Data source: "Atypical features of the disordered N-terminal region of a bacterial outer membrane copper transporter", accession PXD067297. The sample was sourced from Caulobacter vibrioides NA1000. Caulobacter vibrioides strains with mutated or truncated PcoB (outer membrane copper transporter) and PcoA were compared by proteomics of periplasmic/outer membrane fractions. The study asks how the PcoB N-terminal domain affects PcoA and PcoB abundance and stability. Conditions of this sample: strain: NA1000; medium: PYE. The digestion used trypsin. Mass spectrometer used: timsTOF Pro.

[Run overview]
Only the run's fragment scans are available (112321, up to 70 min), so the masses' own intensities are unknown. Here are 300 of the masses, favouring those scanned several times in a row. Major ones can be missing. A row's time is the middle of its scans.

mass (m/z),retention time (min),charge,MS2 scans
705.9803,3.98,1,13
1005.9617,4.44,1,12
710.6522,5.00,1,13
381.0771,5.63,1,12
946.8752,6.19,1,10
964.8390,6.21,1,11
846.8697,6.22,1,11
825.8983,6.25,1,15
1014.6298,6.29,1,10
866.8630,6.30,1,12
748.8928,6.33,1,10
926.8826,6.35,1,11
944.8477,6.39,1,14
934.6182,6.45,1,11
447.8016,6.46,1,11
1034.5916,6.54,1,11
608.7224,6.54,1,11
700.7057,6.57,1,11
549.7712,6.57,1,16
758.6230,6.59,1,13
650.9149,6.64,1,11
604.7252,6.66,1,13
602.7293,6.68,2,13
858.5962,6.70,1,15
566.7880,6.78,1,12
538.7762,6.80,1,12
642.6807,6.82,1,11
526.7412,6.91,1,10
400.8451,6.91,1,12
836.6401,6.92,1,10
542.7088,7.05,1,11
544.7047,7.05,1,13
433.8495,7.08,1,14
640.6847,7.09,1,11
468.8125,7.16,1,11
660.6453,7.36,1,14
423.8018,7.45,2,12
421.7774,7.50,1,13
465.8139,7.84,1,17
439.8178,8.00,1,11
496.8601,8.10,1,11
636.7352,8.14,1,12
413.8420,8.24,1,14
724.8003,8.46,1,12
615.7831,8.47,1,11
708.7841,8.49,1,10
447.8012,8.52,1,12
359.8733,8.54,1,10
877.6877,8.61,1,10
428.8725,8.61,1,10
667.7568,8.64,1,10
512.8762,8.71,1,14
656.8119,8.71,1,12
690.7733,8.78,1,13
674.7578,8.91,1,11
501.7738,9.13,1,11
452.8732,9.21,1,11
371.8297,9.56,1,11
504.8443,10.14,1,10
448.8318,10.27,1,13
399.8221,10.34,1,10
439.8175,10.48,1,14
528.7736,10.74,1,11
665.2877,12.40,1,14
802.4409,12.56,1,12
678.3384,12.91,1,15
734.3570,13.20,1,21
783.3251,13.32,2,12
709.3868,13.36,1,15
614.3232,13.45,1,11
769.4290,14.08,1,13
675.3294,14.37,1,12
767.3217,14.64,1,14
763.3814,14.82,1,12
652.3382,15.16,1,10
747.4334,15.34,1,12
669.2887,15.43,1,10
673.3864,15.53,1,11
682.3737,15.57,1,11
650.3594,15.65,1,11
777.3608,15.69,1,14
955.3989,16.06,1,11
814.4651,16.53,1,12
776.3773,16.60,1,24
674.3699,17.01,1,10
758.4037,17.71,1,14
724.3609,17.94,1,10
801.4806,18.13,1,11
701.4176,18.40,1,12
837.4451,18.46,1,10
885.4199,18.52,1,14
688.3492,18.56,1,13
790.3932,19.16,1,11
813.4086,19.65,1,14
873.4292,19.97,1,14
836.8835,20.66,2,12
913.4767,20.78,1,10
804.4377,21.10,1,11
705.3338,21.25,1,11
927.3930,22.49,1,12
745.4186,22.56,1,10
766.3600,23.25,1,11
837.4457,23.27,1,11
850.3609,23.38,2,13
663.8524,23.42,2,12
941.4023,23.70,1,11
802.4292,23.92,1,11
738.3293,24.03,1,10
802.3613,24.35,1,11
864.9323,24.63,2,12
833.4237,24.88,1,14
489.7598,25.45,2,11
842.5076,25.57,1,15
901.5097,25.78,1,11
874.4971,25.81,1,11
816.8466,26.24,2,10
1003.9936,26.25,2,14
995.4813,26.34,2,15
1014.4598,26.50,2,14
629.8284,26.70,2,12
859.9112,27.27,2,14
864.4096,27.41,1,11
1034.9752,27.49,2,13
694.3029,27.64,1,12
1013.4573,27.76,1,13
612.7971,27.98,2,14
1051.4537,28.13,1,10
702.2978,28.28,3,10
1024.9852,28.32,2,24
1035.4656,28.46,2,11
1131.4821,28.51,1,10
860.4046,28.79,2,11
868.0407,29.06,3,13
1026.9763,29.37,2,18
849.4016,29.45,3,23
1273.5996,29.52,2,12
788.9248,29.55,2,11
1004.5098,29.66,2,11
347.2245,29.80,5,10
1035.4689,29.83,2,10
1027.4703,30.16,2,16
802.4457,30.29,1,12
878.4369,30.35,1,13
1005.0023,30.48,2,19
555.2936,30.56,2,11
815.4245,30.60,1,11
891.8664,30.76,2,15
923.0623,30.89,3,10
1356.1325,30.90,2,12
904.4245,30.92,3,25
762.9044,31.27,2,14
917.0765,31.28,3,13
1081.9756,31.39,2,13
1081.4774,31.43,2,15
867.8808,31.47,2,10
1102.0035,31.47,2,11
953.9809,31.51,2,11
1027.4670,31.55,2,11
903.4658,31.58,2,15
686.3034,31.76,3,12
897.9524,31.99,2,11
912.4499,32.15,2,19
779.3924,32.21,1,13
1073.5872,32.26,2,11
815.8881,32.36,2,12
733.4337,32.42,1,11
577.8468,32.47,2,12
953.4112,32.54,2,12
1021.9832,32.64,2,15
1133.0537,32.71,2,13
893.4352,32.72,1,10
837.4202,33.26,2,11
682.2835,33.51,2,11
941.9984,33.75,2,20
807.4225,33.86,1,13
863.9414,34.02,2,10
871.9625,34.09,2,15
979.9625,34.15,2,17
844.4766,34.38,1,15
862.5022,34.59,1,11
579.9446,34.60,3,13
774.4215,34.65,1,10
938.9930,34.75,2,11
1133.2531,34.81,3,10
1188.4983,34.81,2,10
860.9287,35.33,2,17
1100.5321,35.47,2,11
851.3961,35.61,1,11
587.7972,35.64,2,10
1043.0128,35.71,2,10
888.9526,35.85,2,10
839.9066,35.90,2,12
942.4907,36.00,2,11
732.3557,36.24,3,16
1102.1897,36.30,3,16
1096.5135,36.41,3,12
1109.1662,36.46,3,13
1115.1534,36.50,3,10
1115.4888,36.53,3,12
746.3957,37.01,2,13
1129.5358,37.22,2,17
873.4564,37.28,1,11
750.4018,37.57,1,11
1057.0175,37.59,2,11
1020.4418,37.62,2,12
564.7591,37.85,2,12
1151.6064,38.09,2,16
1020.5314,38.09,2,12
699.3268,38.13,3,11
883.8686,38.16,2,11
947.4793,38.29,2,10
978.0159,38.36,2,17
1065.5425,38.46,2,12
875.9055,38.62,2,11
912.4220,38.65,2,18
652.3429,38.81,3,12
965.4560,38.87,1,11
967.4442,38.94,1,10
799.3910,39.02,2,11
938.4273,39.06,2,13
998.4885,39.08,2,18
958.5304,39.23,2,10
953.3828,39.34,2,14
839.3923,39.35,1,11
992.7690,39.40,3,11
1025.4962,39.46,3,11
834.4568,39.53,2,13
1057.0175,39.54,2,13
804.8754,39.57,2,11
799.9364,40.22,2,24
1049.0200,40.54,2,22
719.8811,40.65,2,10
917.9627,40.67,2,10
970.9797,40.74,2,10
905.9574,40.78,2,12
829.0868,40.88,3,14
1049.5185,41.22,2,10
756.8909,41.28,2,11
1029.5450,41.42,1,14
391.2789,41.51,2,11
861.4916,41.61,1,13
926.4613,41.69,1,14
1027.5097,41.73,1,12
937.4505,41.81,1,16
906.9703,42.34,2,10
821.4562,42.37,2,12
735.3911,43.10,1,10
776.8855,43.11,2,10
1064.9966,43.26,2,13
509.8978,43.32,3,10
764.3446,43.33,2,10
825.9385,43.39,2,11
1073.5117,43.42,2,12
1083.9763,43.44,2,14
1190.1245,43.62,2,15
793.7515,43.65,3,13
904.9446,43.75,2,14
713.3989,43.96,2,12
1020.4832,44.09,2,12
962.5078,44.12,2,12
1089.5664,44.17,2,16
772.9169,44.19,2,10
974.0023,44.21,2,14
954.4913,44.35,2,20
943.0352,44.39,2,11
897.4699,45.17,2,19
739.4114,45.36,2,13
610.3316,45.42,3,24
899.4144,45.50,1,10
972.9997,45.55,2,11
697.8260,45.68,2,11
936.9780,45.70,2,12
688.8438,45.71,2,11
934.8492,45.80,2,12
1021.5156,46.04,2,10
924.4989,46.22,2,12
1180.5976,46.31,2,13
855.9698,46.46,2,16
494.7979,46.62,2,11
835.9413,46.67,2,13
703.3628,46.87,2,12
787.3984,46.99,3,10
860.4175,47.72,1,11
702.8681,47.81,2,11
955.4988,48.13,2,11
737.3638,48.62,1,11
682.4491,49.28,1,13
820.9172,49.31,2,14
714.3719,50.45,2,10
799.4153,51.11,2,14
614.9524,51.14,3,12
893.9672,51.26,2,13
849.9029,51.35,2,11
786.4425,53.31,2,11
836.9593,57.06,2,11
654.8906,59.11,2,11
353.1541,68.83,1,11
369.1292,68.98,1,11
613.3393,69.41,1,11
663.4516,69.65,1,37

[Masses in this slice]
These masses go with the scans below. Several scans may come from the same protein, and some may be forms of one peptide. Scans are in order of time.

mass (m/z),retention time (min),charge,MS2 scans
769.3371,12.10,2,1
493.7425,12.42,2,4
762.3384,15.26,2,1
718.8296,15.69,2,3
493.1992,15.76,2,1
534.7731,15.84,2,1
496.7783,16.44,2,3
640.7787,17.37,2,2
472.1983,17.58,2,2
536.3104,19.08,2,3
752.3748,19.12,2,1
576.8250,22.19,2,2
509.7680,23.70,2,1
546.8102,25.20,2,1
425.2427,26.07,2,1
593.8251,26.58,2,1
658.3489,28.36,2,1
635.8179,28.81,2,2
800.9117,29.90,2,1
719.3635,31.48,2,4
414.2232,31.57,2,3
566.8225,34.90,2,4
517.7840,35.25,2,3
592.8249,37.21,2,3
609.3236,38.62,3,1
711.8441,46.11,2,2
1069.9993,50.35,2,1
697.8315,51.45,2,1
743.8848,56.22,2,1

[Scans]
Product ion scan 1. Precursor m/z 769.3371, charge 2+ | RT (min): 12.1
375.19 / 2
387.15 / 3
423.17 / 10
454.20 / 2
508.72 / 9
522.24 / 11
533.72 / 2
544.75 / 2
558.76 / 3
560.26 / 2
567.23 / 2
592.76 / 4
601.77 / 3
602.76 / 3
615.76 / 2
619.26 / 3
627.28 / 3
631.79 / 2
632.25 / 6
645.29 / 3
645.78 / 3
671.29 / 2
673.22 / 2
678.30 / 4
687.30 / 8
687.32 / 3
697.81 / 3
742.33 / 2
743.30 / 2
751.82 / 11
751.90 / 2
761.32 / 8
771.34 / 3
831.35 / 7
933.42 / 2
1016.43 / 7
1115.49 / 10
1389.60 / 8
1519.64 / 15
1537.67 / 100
Marked peaks: 375.19 = internal-VSST, 423.17 = y4, 508.72 = b10++, 522.24 = y5, 592.76 = b12-H2O++, 601.77 = b12++, 632.25 = b6, 645.29 = b13++, 687.30 = b14-NH3++, 831.35 = b8, 1016.43 = b10, 1115.49 = b11, 1537.67 = precursor
Top hit: HNGHDAAQGQVSSTE
Confidence: highly likely

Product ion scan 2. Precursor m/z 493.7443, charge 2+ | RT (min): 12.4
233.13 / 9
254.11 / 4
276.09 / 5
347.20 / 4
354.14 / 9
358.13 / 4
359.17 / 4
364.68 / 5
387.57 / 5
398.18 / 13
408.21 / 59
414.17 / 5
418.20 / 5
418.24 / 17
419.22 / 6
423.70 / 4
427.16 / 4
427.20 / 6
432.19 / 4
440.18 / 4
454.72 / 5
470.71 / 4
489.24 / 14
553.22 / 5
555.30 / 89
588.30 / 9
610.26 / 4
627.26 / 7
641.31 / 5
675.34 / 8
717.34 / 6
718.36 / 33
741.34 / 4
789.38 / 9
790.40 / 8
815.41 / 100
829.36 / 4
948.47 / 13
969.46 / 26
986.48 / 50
Marked peaks: 347.20 = y3, 398.18 = b8-NH3++, 408.21 = y7++, 414.17 = b4-H2O, 418.24 = y4, 432.19 = b4, 555.30 = y5, 718.36 = y6, 741.34 = b7, 815.41 = y7, 986.48 = precursor
Top hit: GNPYHATAR
Confidence: almost certain

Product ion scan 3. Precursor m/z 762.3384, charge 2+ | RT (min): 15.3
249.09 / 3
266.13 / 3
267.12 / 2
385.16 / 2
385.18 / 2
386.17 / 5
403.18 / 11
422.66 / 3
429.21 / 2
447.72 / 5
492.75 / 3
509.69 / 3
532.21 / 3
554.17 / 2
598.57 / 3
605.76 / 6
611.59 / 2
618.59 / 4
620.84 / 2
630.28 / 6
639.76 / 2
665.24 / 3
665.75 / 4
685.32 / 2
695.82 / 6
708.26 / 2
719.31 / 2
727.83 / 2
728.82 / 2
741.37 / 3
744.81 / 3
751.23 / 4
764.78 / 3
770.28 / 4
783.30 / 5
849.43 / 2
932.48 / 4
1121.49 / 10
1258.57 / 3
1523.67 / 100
Marked peaks: 249.09 = b2-NH3, 266.13 = b2, 403.18 = b3, 695.82 = b11++, 741.37 = b6, 783.30 = y6, 1121.49 = y9, 1258.57 = y10, 1523.67 = precursor
Top hit: HQHPLQC[Carbamidomethyl]TMEKD
Confidence: highly likely

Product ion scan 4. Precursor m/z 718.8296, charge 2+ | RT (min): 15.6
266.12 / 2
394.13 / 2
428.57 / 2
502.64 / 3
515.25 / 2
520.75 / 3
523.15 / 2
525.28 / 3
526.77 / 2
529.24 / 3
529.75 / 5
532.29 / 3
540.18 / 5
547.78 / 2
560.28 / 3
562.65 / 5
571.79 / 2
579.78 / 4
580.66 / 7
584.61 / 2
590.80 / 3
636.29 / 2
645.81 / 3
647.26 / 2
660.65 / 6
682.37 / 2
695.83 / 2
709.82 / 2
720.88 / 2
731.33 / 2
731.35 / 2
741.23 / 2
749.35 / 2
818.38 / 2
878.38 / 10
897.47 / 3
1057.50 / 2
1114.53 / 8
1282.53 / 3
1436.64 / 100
Marked peaks: 520.75 = b8-NH3++, 540.18 = y4, 579.78 = b9++, 636.29 = b10-H2O++, 709.82 = precursor-H2O++, 878.38 = y7, 897.47 = b7, 1057.50 = b8, 1436.64 = precursor
Top hit: RHQHPLQC[Carbamidomethyl]TME
Confidence: more likely than not

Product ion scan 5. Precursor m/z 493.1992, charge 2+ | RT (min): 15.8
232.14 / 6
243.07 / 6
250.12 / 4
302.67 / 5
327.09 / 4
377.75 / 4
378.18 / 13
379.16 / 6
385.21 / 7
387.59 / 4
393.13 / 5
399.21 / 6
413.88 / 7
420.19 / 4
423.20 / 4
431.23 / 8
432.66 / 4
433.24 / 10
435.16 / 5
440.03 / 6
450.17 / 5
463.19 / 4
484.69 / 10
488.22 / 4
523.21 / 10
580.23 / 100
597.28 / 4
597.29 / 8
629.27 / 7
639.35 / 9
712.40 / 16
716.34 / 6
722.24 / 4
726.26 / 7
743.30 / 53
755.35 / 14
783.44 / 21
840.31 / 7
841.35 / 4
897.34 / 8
Marked peaks: 463.19 = b5, 484.69 = precursor-NH3++, 523.21 = y4, 580.23 = y5, 726.26 = y6-NH3, 743.30 = y6, 840.31 = y7-NH3
Top hit: AGNYGMC[Carbamidomethyl]GR
Confidence: almost certain

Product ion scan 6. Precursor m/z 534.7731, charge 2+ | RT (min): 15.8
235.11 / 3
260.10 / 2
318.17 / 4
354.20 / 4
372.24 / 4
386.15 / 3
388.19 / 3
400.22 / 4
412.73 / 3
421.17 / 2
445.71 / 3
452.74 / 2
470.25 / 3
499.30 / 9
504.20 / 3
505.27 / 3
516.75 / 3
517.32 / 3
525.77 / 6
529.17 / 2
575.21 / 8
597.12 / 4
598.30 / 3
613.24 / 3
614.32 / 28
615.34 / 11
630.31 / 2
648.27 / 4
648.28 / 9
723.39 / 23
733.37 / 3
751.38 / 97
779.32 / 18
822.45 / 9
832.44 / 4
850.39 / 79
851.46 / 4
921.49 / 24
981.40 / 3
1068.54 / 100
Marked peaks: 318.17 = y3, 372.24 = a4, 400.22 = b4, 452.74 = b9-NH3++, 499.30 = b5, 525.77 = precursor-H2O++, 614.32 = b6, 723.39 = a7, 733.37 = b7-H2O, 751.38 = b7, 832.44 = b8-H2O, 921.49 = b9, 1068.54 = precursor
Top hit: RSGVVDHVAE
Confidence: almost certain

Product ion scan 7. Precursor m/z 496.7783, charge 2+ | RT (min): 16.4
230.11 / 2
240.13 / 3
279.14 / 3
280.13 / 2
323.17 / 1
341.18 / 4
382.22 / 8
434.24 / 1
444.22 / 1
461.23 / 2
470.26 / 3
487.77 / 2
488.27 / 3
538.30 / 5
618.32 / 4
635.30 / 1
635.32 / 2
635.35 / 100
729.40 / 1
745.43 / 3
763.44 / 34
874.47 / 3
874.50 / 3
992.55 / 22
Marked peaks: 230.11 = b2, 341.18 = b3-NH3, 382.22 = y6++, 434.24 = y3-NH3, 487.77 = precursor-H2O++, 538.30 = y4, 618.32 = y5-NH3, 635.35 = y5, 745.43 = y6-H2O, 763.44 = y6, 874.47 = y7-NH3, 992.55 = precursor
Top hit: TQKPSLYR
Confidence: highly likely

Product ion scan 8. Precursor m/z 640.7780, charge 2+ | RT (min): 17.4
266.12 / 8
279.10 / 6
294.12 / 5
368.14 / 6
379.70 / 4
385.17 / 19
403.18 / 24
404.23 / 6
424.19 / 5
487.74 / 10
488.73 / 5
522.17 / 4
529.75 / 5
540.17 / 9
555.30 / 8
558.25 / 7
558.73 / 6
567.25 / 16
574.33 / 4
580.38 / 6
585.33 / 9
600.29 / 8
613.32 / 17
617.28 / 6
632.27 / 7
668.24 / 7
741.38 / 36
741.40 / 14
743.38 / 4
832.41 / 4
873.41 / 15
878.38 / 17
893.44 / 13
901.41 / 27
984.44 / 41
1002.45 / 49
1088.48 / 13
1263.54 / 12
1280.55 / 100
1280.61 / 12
Against scan 3, this peptide measures about 243.12 Da lighter. The peaks in common include scan 3's b2, b3 and b6. Shifted by that mass: that scan's y9 to 878.38 (y7 here).
Marked peaks: 266.12 = b2, 279.10 = y2, 385.17 = b3-H2O, 403.18 = b3, 522.17 = y4-H2O, 558.25 = b9-H2O++, 558.73 = b9-NH3++, 567.25 = b9++, 585.33 = a5, 613.32 = b5, 632.27 = precursor-NH3++, 668.24 = y5, 741.38 = b6, 873.41 = a7, 878.38 = y7, 901.41 = b7, 984.44 = b8-H2O, 1002.45 = b8, 1280.55 = precursor
Top hit: HQHPLQC[Carbamidomethyl]TME
Confidence: almost certain

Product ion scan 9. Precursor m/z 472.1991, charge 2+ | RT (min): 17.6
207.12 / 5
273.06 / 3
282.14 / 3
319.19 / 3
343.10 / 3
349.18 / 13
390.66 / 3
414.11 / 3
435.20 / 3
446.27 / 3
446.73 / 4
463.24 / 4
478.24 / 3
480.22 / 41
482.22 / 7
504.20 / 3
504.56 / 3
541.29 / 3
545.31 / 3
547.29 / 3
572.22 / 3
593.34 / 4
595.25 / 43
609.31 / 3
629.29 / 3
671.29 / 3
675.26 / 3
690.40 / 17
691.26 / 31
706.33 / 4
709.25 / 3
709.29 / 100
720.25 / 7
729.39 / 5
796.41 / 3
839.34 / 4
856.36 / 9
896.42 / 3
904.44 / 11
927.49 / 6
Marked peaks: 349.18 = y3, 480.22 = y4, 595.25 = y5, 709.29 = y6, 839.34 = y7-NH3, 856.36 = y7
Top hit: SFNDMSSR
Confidence: almost certain

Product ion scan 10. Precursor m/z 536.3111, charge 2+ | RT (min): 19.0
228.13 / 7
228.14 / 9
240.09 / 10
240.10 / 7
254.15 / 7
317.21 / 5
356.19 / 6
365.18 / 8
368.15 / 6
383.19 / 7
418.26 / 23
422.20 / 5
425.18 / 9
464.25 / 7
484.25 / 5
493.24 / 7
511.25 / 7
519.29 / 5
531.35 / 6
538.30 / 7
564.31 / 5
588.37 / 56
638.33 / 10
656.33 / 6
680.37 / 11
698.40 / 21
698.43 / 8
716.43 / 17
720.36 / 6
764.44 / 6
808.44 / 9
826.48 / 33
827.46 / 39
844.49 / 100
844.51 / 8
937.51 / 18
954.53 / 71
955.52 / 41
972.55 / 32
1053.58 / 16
Marked peaks: 228.13 = b2, 356.19 = b3, 418.26 = y4, 484.25 = b4, 531.35 = y5, 588.37 = y6, 716.43 = y7, 826.48 = y8-H2O, 827.46 = y8-NH3, 844.49 = y8, 954.53 = y9-H2O, 955.52 = y9-NH3, 972.55 = y9
Top hit: VQQQGLTVAK
Confidence: almost certain

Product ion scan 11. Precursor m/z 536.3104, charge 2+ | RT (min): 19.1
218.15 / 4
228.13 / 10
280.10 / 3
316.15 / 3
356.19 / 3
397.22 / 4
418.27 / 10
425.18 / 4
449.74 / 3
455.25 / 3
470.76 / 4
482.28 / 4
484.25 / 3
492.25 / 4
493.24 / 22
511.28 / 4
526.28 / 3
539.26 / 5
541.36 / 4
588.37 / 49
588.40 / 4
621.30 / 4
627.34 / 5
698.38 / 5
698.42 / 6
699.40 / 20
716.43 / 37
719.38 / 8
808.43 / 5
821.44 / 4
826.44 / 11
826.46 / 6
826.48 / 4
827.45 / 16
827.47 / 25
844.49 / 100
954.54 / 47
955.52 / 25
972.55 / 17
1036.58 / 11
The same precursor as scan 10 and at about the same time. Shared peaks include that scan's b2, b3, b4, y4, y6, y7, y8 and y9.
Marked peaks: 218.15 = y2, 228.13 = b2, 356.19 = b3, 418.27 = y4, 484.25 = b4, 588.37 = y6, 698.42 = y7-H2O, 699.40 = y7-NH3, 716.43 = y7, 826.48 = y8-H2O, 827.47 = y8-NH3, 844.49 = y8, 954.54 = y9-H2O, 955.52 = y9-NH3, 972.55 = y9
Top hit: VQQQGLTVAK
Confidence: almost certain

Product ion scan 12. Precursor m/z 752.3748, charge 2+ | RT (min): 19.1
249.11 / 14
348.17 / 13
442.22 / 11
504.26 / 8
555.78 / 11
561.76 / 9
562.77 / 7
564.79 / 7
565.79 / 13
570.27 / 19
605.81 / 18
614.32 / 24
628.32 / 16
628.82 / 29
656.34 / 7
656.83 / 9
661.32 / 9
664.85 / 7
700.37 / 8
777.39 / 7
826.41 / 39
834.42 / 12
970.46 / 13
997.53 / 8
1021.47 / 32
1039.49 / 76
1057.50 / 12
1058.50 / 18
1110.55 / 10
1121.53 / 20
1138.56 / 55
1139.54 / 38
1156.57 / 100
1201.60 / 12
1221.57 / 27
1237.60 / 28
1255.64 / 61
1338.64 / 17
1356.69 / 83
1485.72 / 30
Marked peaks: 249.11 = y2, 348.17 = y3, 442.22 = b10++, 570.27 = b13-NH3++, 628.32 = b14++, 777.39 = y8, 826.41 = b9, 834.42 = y9, 970.46 = b11, 1039.49 = b12-H2O, 1057.50 = b12, 1138.56 = b13-H2O, 1139.54 = b13-NH3, 1156.57 = b13, 1237.60 = b14-H2O, 1255.64 = b14, 1356.69 = b15
Top hit: KQGGQGNGVGSSVVTE
Confidence: almost certain

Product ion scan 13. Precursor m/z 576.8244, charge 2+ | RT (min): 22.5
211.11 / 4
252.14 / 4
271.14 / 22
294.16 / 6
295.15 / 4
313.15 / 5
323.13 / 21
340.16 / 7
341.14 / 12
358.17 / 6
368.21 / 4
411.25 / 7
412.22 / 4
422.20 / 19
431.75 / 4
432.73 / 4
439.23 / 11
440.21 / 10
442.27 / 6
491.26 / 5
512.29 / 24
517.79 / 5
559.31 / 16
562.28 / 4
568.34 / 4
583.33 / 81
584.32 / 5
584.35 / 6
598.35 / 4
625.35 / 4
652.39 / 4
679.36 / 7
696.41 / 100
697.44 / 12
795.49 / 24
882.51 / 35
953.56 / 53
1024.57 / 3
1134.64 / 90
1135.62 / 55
Marked peaks: 271.14 = b3, 295.15 = y2-NH3, 340.16 = b4-H2O, 341.14 = b4-NH3, 358.17 = b4, 411.25 = y3, 439.23 = b5-H2O, 440.21 = b5-NH3, 512.29 = y4, 583.33 = y5, 696.41 = y6, 882.51 = y8
Top hit: QAASVLATVHR
Confidence: almost certain

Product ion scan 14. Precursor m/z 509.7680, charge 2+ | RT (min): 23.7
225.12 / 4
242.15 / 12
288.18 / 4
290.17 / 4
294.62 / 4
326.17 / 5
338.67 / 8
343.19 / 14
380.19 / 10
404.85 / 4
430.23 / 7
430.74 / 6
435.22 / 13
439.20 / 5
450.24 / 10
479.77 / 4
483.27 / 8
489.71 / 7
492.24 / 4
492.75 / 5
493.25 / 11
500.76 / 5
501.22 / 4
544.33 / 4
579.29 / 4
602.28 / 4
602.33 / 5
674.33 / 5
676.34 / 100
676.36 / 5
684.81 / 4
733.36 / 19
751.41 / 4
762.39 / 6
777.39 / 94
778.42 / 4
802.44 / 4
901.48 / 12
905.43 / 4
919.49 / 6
Marked peaks: 225.12 = b2-NH3, 242.15 = b2, 326.17 = b3-NH3, 338.67 = y5++, 343.19 = b3, 380.19 = y6-H2O++, 450.24 = y3, 500.76 = precursor-H2O++, 579.29 = y4, 676.34 = y5, 777.39 = y6, 905.43 = y7
Top hit: LQTPEQFR
Confidence: almost certain

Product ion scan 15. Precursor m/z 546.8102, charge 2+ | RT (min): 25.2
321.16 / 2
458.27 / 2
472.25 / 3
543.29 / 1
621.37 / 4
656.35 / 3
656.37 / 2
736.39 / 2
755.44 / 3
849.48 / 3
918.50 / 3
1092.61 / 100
Marked peaks: 321.16 = y2-NH3, 472.25 = b4, 543.29 = b5, 621.37 = y5, 656.37 = b6, 736.39 = y6, 755.44 = b7, 849.48 = y7, 918.50 = b8, 1092.61 = precursor
Top hit: SRLDAIVYR
Confidence: almost certain

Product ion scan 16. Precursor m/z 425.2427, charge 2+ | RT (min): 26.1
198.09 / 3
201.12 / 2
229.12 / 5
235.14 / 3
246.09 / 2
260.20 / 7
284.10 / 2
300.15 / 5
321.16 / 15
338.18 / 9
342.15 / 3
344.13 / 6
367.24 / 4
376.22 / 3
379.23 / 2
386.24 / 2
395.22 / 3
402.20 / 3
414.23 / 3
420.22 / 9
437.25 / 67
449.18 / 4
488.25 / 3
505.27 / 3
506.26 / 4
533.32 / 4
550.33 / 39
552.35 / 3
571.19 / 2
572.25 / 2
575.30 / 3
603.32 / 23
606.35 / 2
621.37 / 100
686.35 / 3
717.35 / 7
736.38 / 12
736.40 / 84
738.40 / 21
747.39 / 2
Against scan 15, the neutral mass is about 243.13 Da lighter. Shared peaks include scan 15's y5 and y6. Moved by the same mass: scan 15's b4 to 229.12 (b2 here), b5 to 300.15 (b3 here).
Marked peaks: 201.12 = a2, 229.12 = b2, 300.15 = b3, 321.16 = y2-NH3, 338.18 = y2, 395.22 = b4-H2O, 420.22 = y3-NH3, 437.25 = y3, 550.33 = y4, 621.37 = y5, 736.40 = y6
Top hit: LDAIVYR
Confidence: almost certain

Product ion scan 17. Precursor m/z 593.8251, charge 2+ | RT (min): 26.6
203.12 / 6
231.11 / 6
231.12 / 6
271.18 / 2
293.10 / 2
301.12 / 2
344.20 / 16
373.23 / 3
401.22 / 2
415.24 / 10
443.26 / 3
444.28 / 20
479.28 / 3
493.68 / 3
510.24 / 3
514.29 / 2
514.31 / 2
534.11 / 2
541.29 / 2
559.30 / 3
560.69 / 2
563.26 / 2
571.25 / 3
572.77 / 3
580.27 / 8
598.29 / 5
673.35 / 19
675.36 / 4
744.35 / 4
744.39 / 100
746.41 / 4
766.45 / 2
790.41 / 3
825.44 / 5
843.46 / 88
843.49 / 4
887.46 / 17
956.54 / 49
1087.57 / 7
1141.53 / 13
Marked peaks: 203.12 = a2, 231.12 = b2, 344.20 = b3, 415.24 = internal-MIVA, 443.26 = b4, 444.28 = y4, 514.31 = b5, 541.29 = y5-H2O, 559.30 = y5, 673.35 = y6, 744.39 = y7, 825.44 = y8-H2O, 843.46 = y8, 956.54 = y9, 1087.57 = y10
Top hit: VMIVANDPTVK
Confidence: almost certain

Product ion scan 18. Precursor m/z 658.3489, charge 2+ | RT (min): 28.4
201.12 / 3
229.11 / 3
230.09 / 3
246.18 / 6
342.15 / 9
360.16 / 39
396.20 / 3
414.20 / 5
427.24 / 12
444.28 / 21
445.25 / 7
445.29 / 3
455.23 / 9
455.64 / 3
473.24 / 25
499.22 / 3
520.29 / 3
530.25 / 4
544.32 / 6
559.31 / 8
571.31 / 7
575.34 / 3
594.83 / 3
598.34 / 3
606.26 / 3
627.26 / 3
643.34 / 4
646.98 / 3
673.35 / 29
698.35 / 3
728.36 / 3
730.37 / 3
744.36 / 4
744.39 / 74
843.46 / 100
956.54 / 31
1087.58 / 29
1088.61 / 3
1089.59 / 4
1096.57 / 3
Relative to scan 17, the neutral mass is about 129.05 Da heavier. Recurring here: that scan's y4, y5, y6, y7, y8, y9 and y10. Shifted by that mass: that scan's b2 to 360.16 (b3 here), b3 to 473.24 (b4 here), b5 to 643.34 (b6 here).
Marked peaks: 201.12 = a2, 229.11 = b2, 246.18 = y2, 342.15 = b3-H2O, 360.16 = b3, 444.28 = y4, 445.25 = a4, 455.23 = b4-H2O, 473.24 = b4, 559.31 = y5, 643.34 = b6, 673.35 = y6, 744.39 = y7, 843.46 = y8, 956.54 = y9, 1087.58 = y10
Top hit: EVMIVANDPTVK
Confidence: almost certain

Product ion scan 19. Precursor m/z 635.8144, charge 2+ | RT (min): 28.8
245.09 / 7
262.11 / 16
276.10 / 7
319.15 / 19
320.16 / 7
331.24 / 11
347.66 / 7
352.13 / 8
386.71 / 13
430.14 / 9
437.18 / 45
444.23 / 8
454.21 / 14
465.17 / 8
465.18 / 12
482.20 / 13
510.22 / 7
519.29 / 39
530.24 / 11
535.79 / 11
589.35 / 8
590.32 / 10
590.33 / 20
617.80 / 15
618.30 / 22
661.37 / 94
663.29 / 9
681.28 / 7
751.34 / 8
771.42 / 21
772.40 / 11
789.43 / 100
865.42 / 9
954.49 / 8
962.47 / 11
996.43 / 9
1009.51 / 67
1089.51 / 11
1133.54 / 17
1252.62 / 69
Marked peaks: 245.09 = b2-NH3, 262.11 = b2, 319.15 = b3, 331.24 = y3, 386.71 = y8-NH3++, 454.21 = a4, 465.18 = b4-NH3, 482.20 = b4, 519.29 = y5, 590.33 = y6, 661.37 = y7, 663.29 = b6-H2O, 772.40 = y8-NH3, 789.43 = y8, 1009.51 = y10
Top hit: FNGYQAAGMAIK
Confidence: almost certain

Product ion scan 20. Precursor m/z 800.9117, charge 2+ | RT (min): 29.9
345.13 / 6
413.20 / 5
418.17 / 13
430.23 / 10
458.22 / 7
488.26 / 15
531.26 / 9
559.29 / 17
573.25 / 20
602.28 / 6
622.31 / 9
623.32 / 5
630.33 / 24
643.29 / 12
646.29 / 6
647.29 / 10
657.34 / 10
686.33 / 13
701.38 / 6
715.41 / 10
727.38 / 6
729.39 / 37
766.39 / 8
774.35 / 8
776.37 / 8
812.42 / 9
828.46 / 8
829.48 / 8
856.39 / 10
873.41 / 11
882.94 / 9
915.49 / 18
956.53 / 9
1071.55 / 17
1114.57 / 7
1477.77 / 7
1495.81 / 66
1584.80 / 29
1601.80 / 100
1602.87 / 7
Marked peaks: 430.23 = a5, 458.22 = b5, 573.25 = b6, 686.33 = b7, 715.41 = y6, 915.49 = y8
Top hit: AGTDIDIAQ[Deamidated]VQVQNK
Confidence: more likely than not

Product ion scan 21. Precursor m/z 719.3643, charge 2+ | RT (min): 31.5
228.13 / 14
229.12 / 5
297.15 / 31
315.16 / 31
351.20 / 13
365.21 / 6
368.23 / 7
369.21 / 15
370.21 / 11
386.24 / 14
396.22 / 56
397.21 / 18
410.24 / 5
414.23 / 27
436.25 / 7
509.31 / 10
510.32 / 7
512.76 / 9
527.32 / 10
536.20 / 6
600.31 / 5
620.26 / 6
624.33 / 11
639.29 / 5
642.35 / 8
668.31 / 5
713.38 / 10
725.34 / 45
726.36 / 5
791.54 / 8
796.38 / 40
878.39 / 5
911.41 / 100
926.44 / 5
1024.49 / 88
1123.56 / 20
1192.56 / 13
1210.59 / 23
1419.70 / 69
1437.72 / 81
Marked peaks: 228.13 = b2, 229.12 = internal-ID, 297.15 = b3-H2O, 315.16 = b3, 365.21 = y3, 386.24 = a4, 396.22 = b4-H2O, 397.21 = b4-NH3, 414.23 = b4, 436.25 = y4, 509.31 = b5-H2O, 527.32 = b5, 624.33 = b6-H2O, 642.35 = b6, 713.38 = b7, 725.34 = y7, 796.38 = y8, 911.41 = y9, 1024.49 = y10, 1123.56 = y11, 1210.59 = y12, 1437.72 = precursor
Top hit: LNSVIDASSDAFAK
Confidence: almost certain

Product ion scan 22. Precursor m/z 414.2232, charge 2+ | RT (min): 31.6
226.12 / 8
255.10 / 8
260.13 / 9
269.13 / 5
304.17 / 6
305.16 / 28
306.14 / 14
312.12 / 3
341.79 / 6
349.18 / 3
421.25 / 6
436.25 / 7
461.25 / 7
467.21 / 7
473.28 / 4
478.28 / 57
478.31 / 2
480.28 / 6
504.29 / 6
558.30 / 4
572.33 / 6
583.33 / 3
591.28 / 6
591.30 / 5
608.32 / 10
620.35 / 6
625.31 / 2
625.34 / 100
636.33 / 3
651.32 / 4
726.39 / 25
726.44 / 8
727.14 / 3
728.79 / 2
Marked peaks: 304.17 = internal-FGV, 305.16 = y2-NH3, 306.14 = internal-TFG, 421.25 = y3, 461.25 = y4-NH3, 478.28 = y4, 608.32 = y5-NH3, 625.34 = y5, 726.39 = y6
Top hit: TTFGVFR
Confidence: almost certain

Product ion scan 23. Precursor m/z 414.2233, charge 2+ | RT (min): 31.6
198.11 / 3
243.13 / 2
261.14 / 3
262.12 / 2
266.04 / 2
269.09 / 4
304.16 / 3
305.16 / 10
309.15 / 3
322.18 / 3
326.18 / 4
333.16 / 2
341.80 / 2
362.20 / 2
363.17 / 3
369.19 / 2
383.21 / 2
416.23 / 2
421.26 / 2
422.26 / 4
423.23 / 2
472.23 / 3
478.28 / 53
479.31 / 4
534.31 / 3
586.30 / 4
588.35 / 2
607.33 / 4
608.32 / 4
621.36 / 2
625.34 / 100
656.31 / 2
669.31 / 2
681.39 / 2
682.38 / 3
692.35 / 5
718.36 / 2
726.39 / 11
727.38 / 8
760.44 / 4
Same precursor as scan 22 and at about the same time. Recurring here: that scan's y4, y5 and y6.
Marked peaks: 305.16 = y2-NH3, 322.18 = y2, 421.26 = y3, 478.28 = y4, 608.32 = y5-NH3, 625.34 = y5, 726.39 = y6
Top hit: TTFGVFR
Confidence: almost certain

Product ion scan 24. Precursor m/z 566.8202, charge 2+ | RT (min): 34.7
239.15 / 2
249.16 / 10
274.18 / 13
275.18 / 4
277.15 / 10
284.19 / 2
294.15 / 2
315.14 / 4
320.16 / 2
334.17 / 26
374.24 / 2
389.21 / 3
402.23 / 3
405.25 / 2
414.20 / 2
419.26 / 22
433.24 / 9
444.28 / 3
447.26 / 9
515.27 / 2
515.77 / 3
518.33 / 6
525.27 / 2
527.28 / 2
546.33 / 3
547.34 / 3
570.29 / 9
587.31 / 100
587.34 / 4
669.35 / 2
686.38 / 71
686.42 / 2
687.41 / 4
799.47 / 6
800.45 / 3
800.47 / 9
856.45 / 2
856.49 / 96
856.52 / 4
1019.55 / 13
Marked peaks: 249.16 = a2, 274.18 = y2, 277.15 = b2, 334.17 = b3, 389.21 = y3, 419.26 = a4, 433.24 = internal-YGIV, 447.26 = b4, 518.33 = a5, 546.33 = b5, 570.29 = y5-NH3, 587.31 = y5, 669.35 = y6-NH3, 686.38 = y6, 799.47 = y7, 856.49 = y8, 1019.55 = y9
Top hit: LYGIVPTDVR
Confidence: almost certain

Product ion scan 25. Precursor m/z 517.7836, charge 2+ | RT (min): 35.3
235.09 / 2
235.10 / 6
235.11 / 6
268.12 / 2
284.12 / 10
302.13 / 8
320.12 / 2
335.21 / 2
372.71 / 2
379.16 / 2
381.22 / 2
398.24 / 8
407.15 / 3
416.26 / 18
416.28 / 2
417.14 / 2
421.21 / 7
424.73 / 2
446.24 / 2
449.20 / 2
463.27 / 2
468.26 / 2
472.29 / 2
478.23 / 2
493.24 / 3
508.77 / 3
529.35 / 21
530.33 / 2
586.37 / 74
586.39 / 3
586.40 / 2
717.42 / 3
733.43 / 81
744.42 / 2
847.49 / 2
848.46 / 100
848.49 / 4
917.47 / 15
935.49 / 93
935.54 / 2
Marked peaks: 284.12 = b3-H2O, 302.13 = b3, 320.12 = internal-DFG, 416.26 = y3, 421.21 = a4, 424.73 = y7++, 446.24 = internal-FGLQ, 449.20 = b4, 508.77 = precursor-H2O++, 529.35 = y4, 586.37 = y5, 733.43 = y6, 848.46 = y7, 917.47 = y8-H2O, 935.49 = y8
Top hit: VSDFGLQLR
Confidence: almost certain

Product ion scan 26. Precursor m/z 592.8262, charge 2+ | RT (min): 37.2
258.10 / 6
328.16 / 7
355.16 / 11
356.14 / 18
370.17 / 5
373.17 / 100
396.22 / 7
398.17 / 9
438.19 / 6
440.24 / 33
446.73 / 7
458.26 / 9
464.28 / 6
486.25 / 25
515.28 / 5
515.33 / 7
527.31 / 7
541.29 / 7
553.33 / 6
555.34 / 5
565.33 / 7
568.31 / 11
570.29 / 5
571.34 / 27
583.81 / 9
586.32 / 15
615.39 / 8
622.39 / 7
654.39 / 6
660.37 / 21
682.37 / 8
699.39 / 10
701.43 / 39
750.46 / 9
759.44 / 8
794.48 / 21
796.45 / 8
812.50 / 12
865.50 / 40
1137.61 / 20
Marked peaks: 355.16 = y3-H2O, 356.14 = y3-NH3, 373.17 = y3, 396.22 = b4-H2O, 486.25 = y4, 515.28 = b5, 568.31 = b6-H2O, 586.32 = b6, 682.37 = b7-NH3, 699.39 = b7, 794.48 = b8-H2O, 812.50 = b8
Top hit: LQTATALLPQE
Confidence: highly likely

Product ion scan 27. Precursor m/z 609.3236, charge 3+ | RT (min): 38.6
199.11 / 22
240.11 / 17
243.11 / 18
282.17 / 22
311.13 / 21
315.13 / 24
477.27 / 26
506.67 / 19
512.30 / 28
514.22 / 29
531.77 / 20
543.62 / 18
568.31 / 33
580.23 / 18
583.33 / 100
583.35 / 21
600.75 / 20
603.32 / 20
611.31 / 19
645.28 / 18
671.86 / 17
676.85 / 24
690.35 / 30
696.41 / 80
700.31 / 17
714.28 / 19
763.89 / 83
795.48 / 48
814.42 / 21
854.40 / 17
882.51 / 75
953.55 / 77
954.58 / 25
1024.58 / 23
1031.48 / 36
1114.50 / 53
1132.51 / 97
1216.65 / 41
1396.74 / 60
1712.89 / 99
Relative to scan 13, this peptide measures about 673.31 Da heavier. Shared peaks include that scan's y4, y5, y6 and y8. Shifted by that mass: scan 13's b4 to 1031.48 (b11 here).
Marked peaks: 315.13 = internal-GEQ, 477.27 = y9++, 512.30 = y4, 568.31 = y11-NH3++, 583.33 = y5, 603.32 = precursor-H2O+++, 696.41 = y6, 763.89 = y15++, 795.48 = y7, 882.51 = y8, 953.55 = y9, 1024.58 = y10, 1031.48 = b11, 1712.89 = y17
Top hit: ISVMGGEQAASVLATVHR
Confidence: almost certain

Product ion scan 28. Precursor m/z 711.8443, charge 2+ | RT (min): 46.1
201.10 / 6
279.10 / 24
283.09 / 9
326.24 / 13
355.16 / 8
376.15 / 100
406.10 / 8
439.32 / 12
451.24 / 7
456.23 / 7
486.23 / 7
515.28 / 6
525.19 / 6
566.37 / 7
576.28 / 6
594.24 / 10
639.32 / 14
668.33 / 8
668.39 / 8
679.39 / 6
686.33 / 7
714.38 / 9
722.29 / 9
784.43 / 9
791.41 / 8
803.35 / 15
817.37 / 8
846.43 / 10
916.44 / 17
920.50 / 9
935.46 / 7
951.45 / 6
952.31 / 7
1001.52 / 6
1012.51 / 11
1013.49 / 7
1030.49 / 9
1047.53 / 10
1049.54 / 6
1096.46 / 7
Marked peaks: 279.10 = y2, 326.24 = b3, 376.15 = y3, 439.32 = b4, 668.39 = b6, 1030.49 = b9-NH3, 1047.53 = b9
Top hit: VLILNDDYTPME
Confidence: highly likely

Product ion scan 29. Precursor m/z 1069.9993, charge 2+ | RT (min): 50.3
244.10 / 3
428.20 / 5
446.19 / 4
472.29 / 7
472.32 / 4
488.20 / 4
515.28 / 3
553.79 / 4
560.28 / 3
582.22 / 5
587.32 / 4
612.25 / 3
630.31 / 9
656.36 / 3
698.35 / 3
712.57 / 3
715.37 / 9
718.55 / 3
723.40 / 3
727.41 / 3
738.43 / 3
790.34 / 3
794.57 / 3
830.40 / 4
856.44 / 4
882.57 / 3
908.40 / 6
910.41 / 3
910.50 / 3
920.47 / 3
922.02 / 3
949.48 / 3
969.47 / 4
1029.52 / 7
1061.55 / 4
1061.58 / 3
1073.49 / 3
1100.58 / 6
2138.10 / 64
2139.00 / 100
Marked peaks: 446.19 = b5, 472.29 = y4, 587.32 = y5, 630.31 = b7, 698.35 = y6-NH3, 715.37 = y6, 908.40 = b9, 1029.52 = y9, 1100.58 = y10, 2139.00 = precursor
Top hit: TTGADLADYMASNLQDPLSR
Confidence: highly likely

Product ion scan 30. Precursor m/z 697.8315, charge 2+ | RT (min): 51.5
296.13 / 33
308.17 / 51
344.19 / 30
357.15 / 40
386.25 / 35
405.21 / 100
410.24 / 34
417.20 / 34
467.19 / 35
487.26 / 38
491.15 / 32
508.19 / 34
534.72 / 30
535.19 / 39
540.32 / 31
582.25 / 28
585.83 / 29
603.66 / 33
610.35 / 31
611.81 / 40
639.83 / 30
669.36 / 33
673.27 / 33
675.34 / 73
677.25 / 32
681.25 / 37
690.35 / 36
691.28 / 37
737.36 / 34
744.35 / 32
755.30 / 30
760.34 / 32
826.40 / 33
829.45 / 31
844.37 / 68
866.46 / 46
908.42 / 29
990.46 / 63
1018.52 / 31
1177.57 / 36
Marked peaks: 357.15 = b3, 405.21 = y4, 673.27 = b6, 755.30 = b7-NH3, 990.46 = b9
Top hit: NNQGQMVAFPAFA
Confidence: about even

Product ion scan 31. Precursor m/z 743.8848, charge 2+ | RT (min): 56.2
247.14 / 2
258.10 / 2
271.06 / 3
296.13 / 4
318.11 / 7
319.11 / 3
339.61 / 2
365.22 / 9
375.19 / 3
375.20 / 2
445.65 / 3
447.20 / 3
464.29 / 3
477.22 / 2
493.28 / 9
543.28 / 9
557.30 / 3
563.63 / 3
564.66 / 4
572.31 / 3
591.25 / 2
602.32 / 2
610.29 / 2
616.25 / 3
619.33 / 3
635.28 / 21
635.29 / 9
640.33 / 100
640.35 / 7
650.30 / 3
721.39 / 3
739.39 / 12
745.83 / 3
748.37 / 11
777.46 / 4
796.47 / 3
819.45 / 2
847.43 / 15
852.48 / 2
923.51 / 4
Marked peaks: 258.10 = y2-H2O, 318.11 = b3, 365.22 = internal-VPPA, 375.19 = y3, 493.28 = internal-PPAVQ, 543.28 = y5, 635.28 = b6, 640.33 = y6, 721.39 = y7-H2O, 739.39 = y7, 748.37 = b7, 847.43 = b8, 852.48 = y8, 923.51 = y9
Top hit: DAMVFAIVPPAVQE
Confidence: almost certain

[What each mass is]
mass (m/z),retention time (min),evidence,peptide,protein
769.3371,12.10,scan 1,HNGHDAAQGQVSSTE,acrB2
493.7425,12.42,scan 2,GNPYHATAR,Methylcrotonyl-CoA carboxylase carboxyl transferase subunit (A0A0H3CBL1)
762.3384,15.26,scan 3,HQHPLQC[Carbamidomethyl]TMEKD,clpS
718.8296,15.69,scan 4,RHQHPLQC[Carbamidomethyl]TME (uncertain),"clpS, if the peptide is right"
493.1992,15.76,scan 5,AGNYGMC[Carbamidomethyl]GR,Methylcrotonyl-CoA carboxylase carboxyl transferase subunit (A0A0H3CBL1)
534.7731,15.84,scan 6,RSGVVDHVAE,Methylcrotonyl-CoA carboxylase carboxyl transferase subunit (A0A0H3CBL1)
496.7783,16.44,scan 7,TQKPSLYR,clpS
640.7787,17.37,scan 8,HQHPLQC[Carbamidomethyl]TME,clpS
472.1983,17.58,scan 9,SFNDMSSR,acrB2
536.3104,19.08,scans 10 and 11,VQQQGLTVAK,acrB2
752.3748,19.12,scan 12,KQGGQGNGVGSSVVTE,clpS
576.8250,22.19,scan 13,QAASVLATVHR,Methylcrotonyl-CoA carboxylase carboxyl transferase subunit (A0A0H3CBL1)
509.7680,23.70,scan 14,LQTPEQFR,acrB2
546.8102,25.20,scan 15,SRLDAIVYR,rpsD
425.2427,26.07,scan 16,LDAIVYR,rpsD
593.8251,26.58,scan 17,VMIVANDPTVK,Methylcrotonyl-CoA carboxylase carboxyl transferase subunit (A0A0H3CBL1)
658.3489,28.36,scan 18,EVMIVANDPTVK,Methylcrotonyl-CoA carboxylase carboxyl transferase subunit (A0A0H3CBL1)
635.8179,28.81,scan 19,FNGYQAAGMAIK,acrB2
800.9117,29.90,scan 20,AGTDIDIAQ[Deamidated]VQVQNK (uncertain),"acrB2, if the peptide is right"
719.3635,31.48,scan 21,LNSVIDASSDAFAK,Methylcrotonyl-CoA carboxylase carboxyl transferase subunit (A0A0H3CBL1)
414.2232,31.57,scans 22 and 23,TTFGVFR,Methylcrotonyl-CoA carboxylase carboxyl transferase subunit (A0A0H3CBL1)
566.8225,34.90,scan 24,LYGIVPTDVR,Methylcrotonyl-CoA carboxylase carboxyl transferase subunit (A0A0H3CBL1)
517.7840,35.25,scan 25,VSDFGLQLR,rpsD
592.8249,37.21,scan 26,LQTATALLPQE,acrB2
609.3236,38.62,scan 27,ISVMGGEQAASVLATVHR,Methylcrotonyl-CoA carboxylase carboxyl transferase subunit (A0A0H3CBL1)
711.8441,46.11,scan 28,VLILNDDYTPME,clpS
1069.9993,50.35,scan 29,TTGADLADYMASNLQDPLSR,acrB2
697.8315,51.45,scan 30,NNQGQMVAFPAFA (only a guess),"acrB2, if the peptide is right"
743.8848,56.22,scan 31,DAMVFAIVPPAVQE,acrB2

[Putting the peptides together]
- Scans 1, 9, 10, 11, 14, 19, 26, 29 and 31: 8 peptides of Efflux pump membrane transporter (acrB2, A0A0H3C4R5). These scans cover residues 112-132, 150-169, 241-248, 282-293, 519-526, 660-673 and 1035-1049 of its 1051 residues. Scans 20 and 30 may belong here too.
- Scans 2, 5, 6, 13, 17, 18, 21, 22, 23, 24 and 27: 10 peptides of Methylcrotonyl-CoA carboxylase carboxyl transferase subunit (CCNA_02252, A0A0H3CBL1). These scans cover residues 4-17, 102-113, 241-250, 289-298, 419-427, 442-459, 484-492 and 523-529 of its 530 residues.
- Scans 3, 7, 8, 12 and 28: 5 peptides of ATP-dependent Clp protease adapter protein ClpS (clpS, B8GZM8). These scans cover residues 5-20, 25-44 and 98-109 of its 109 residues. Scan 4 may belong here too.
- Scans 15, 16 and 25: 3 peptides of Small ribosomal subunit protein uS4 (rpsD, B8H053). These scans cover residues 45-53 and 94-102 of its 205 residues.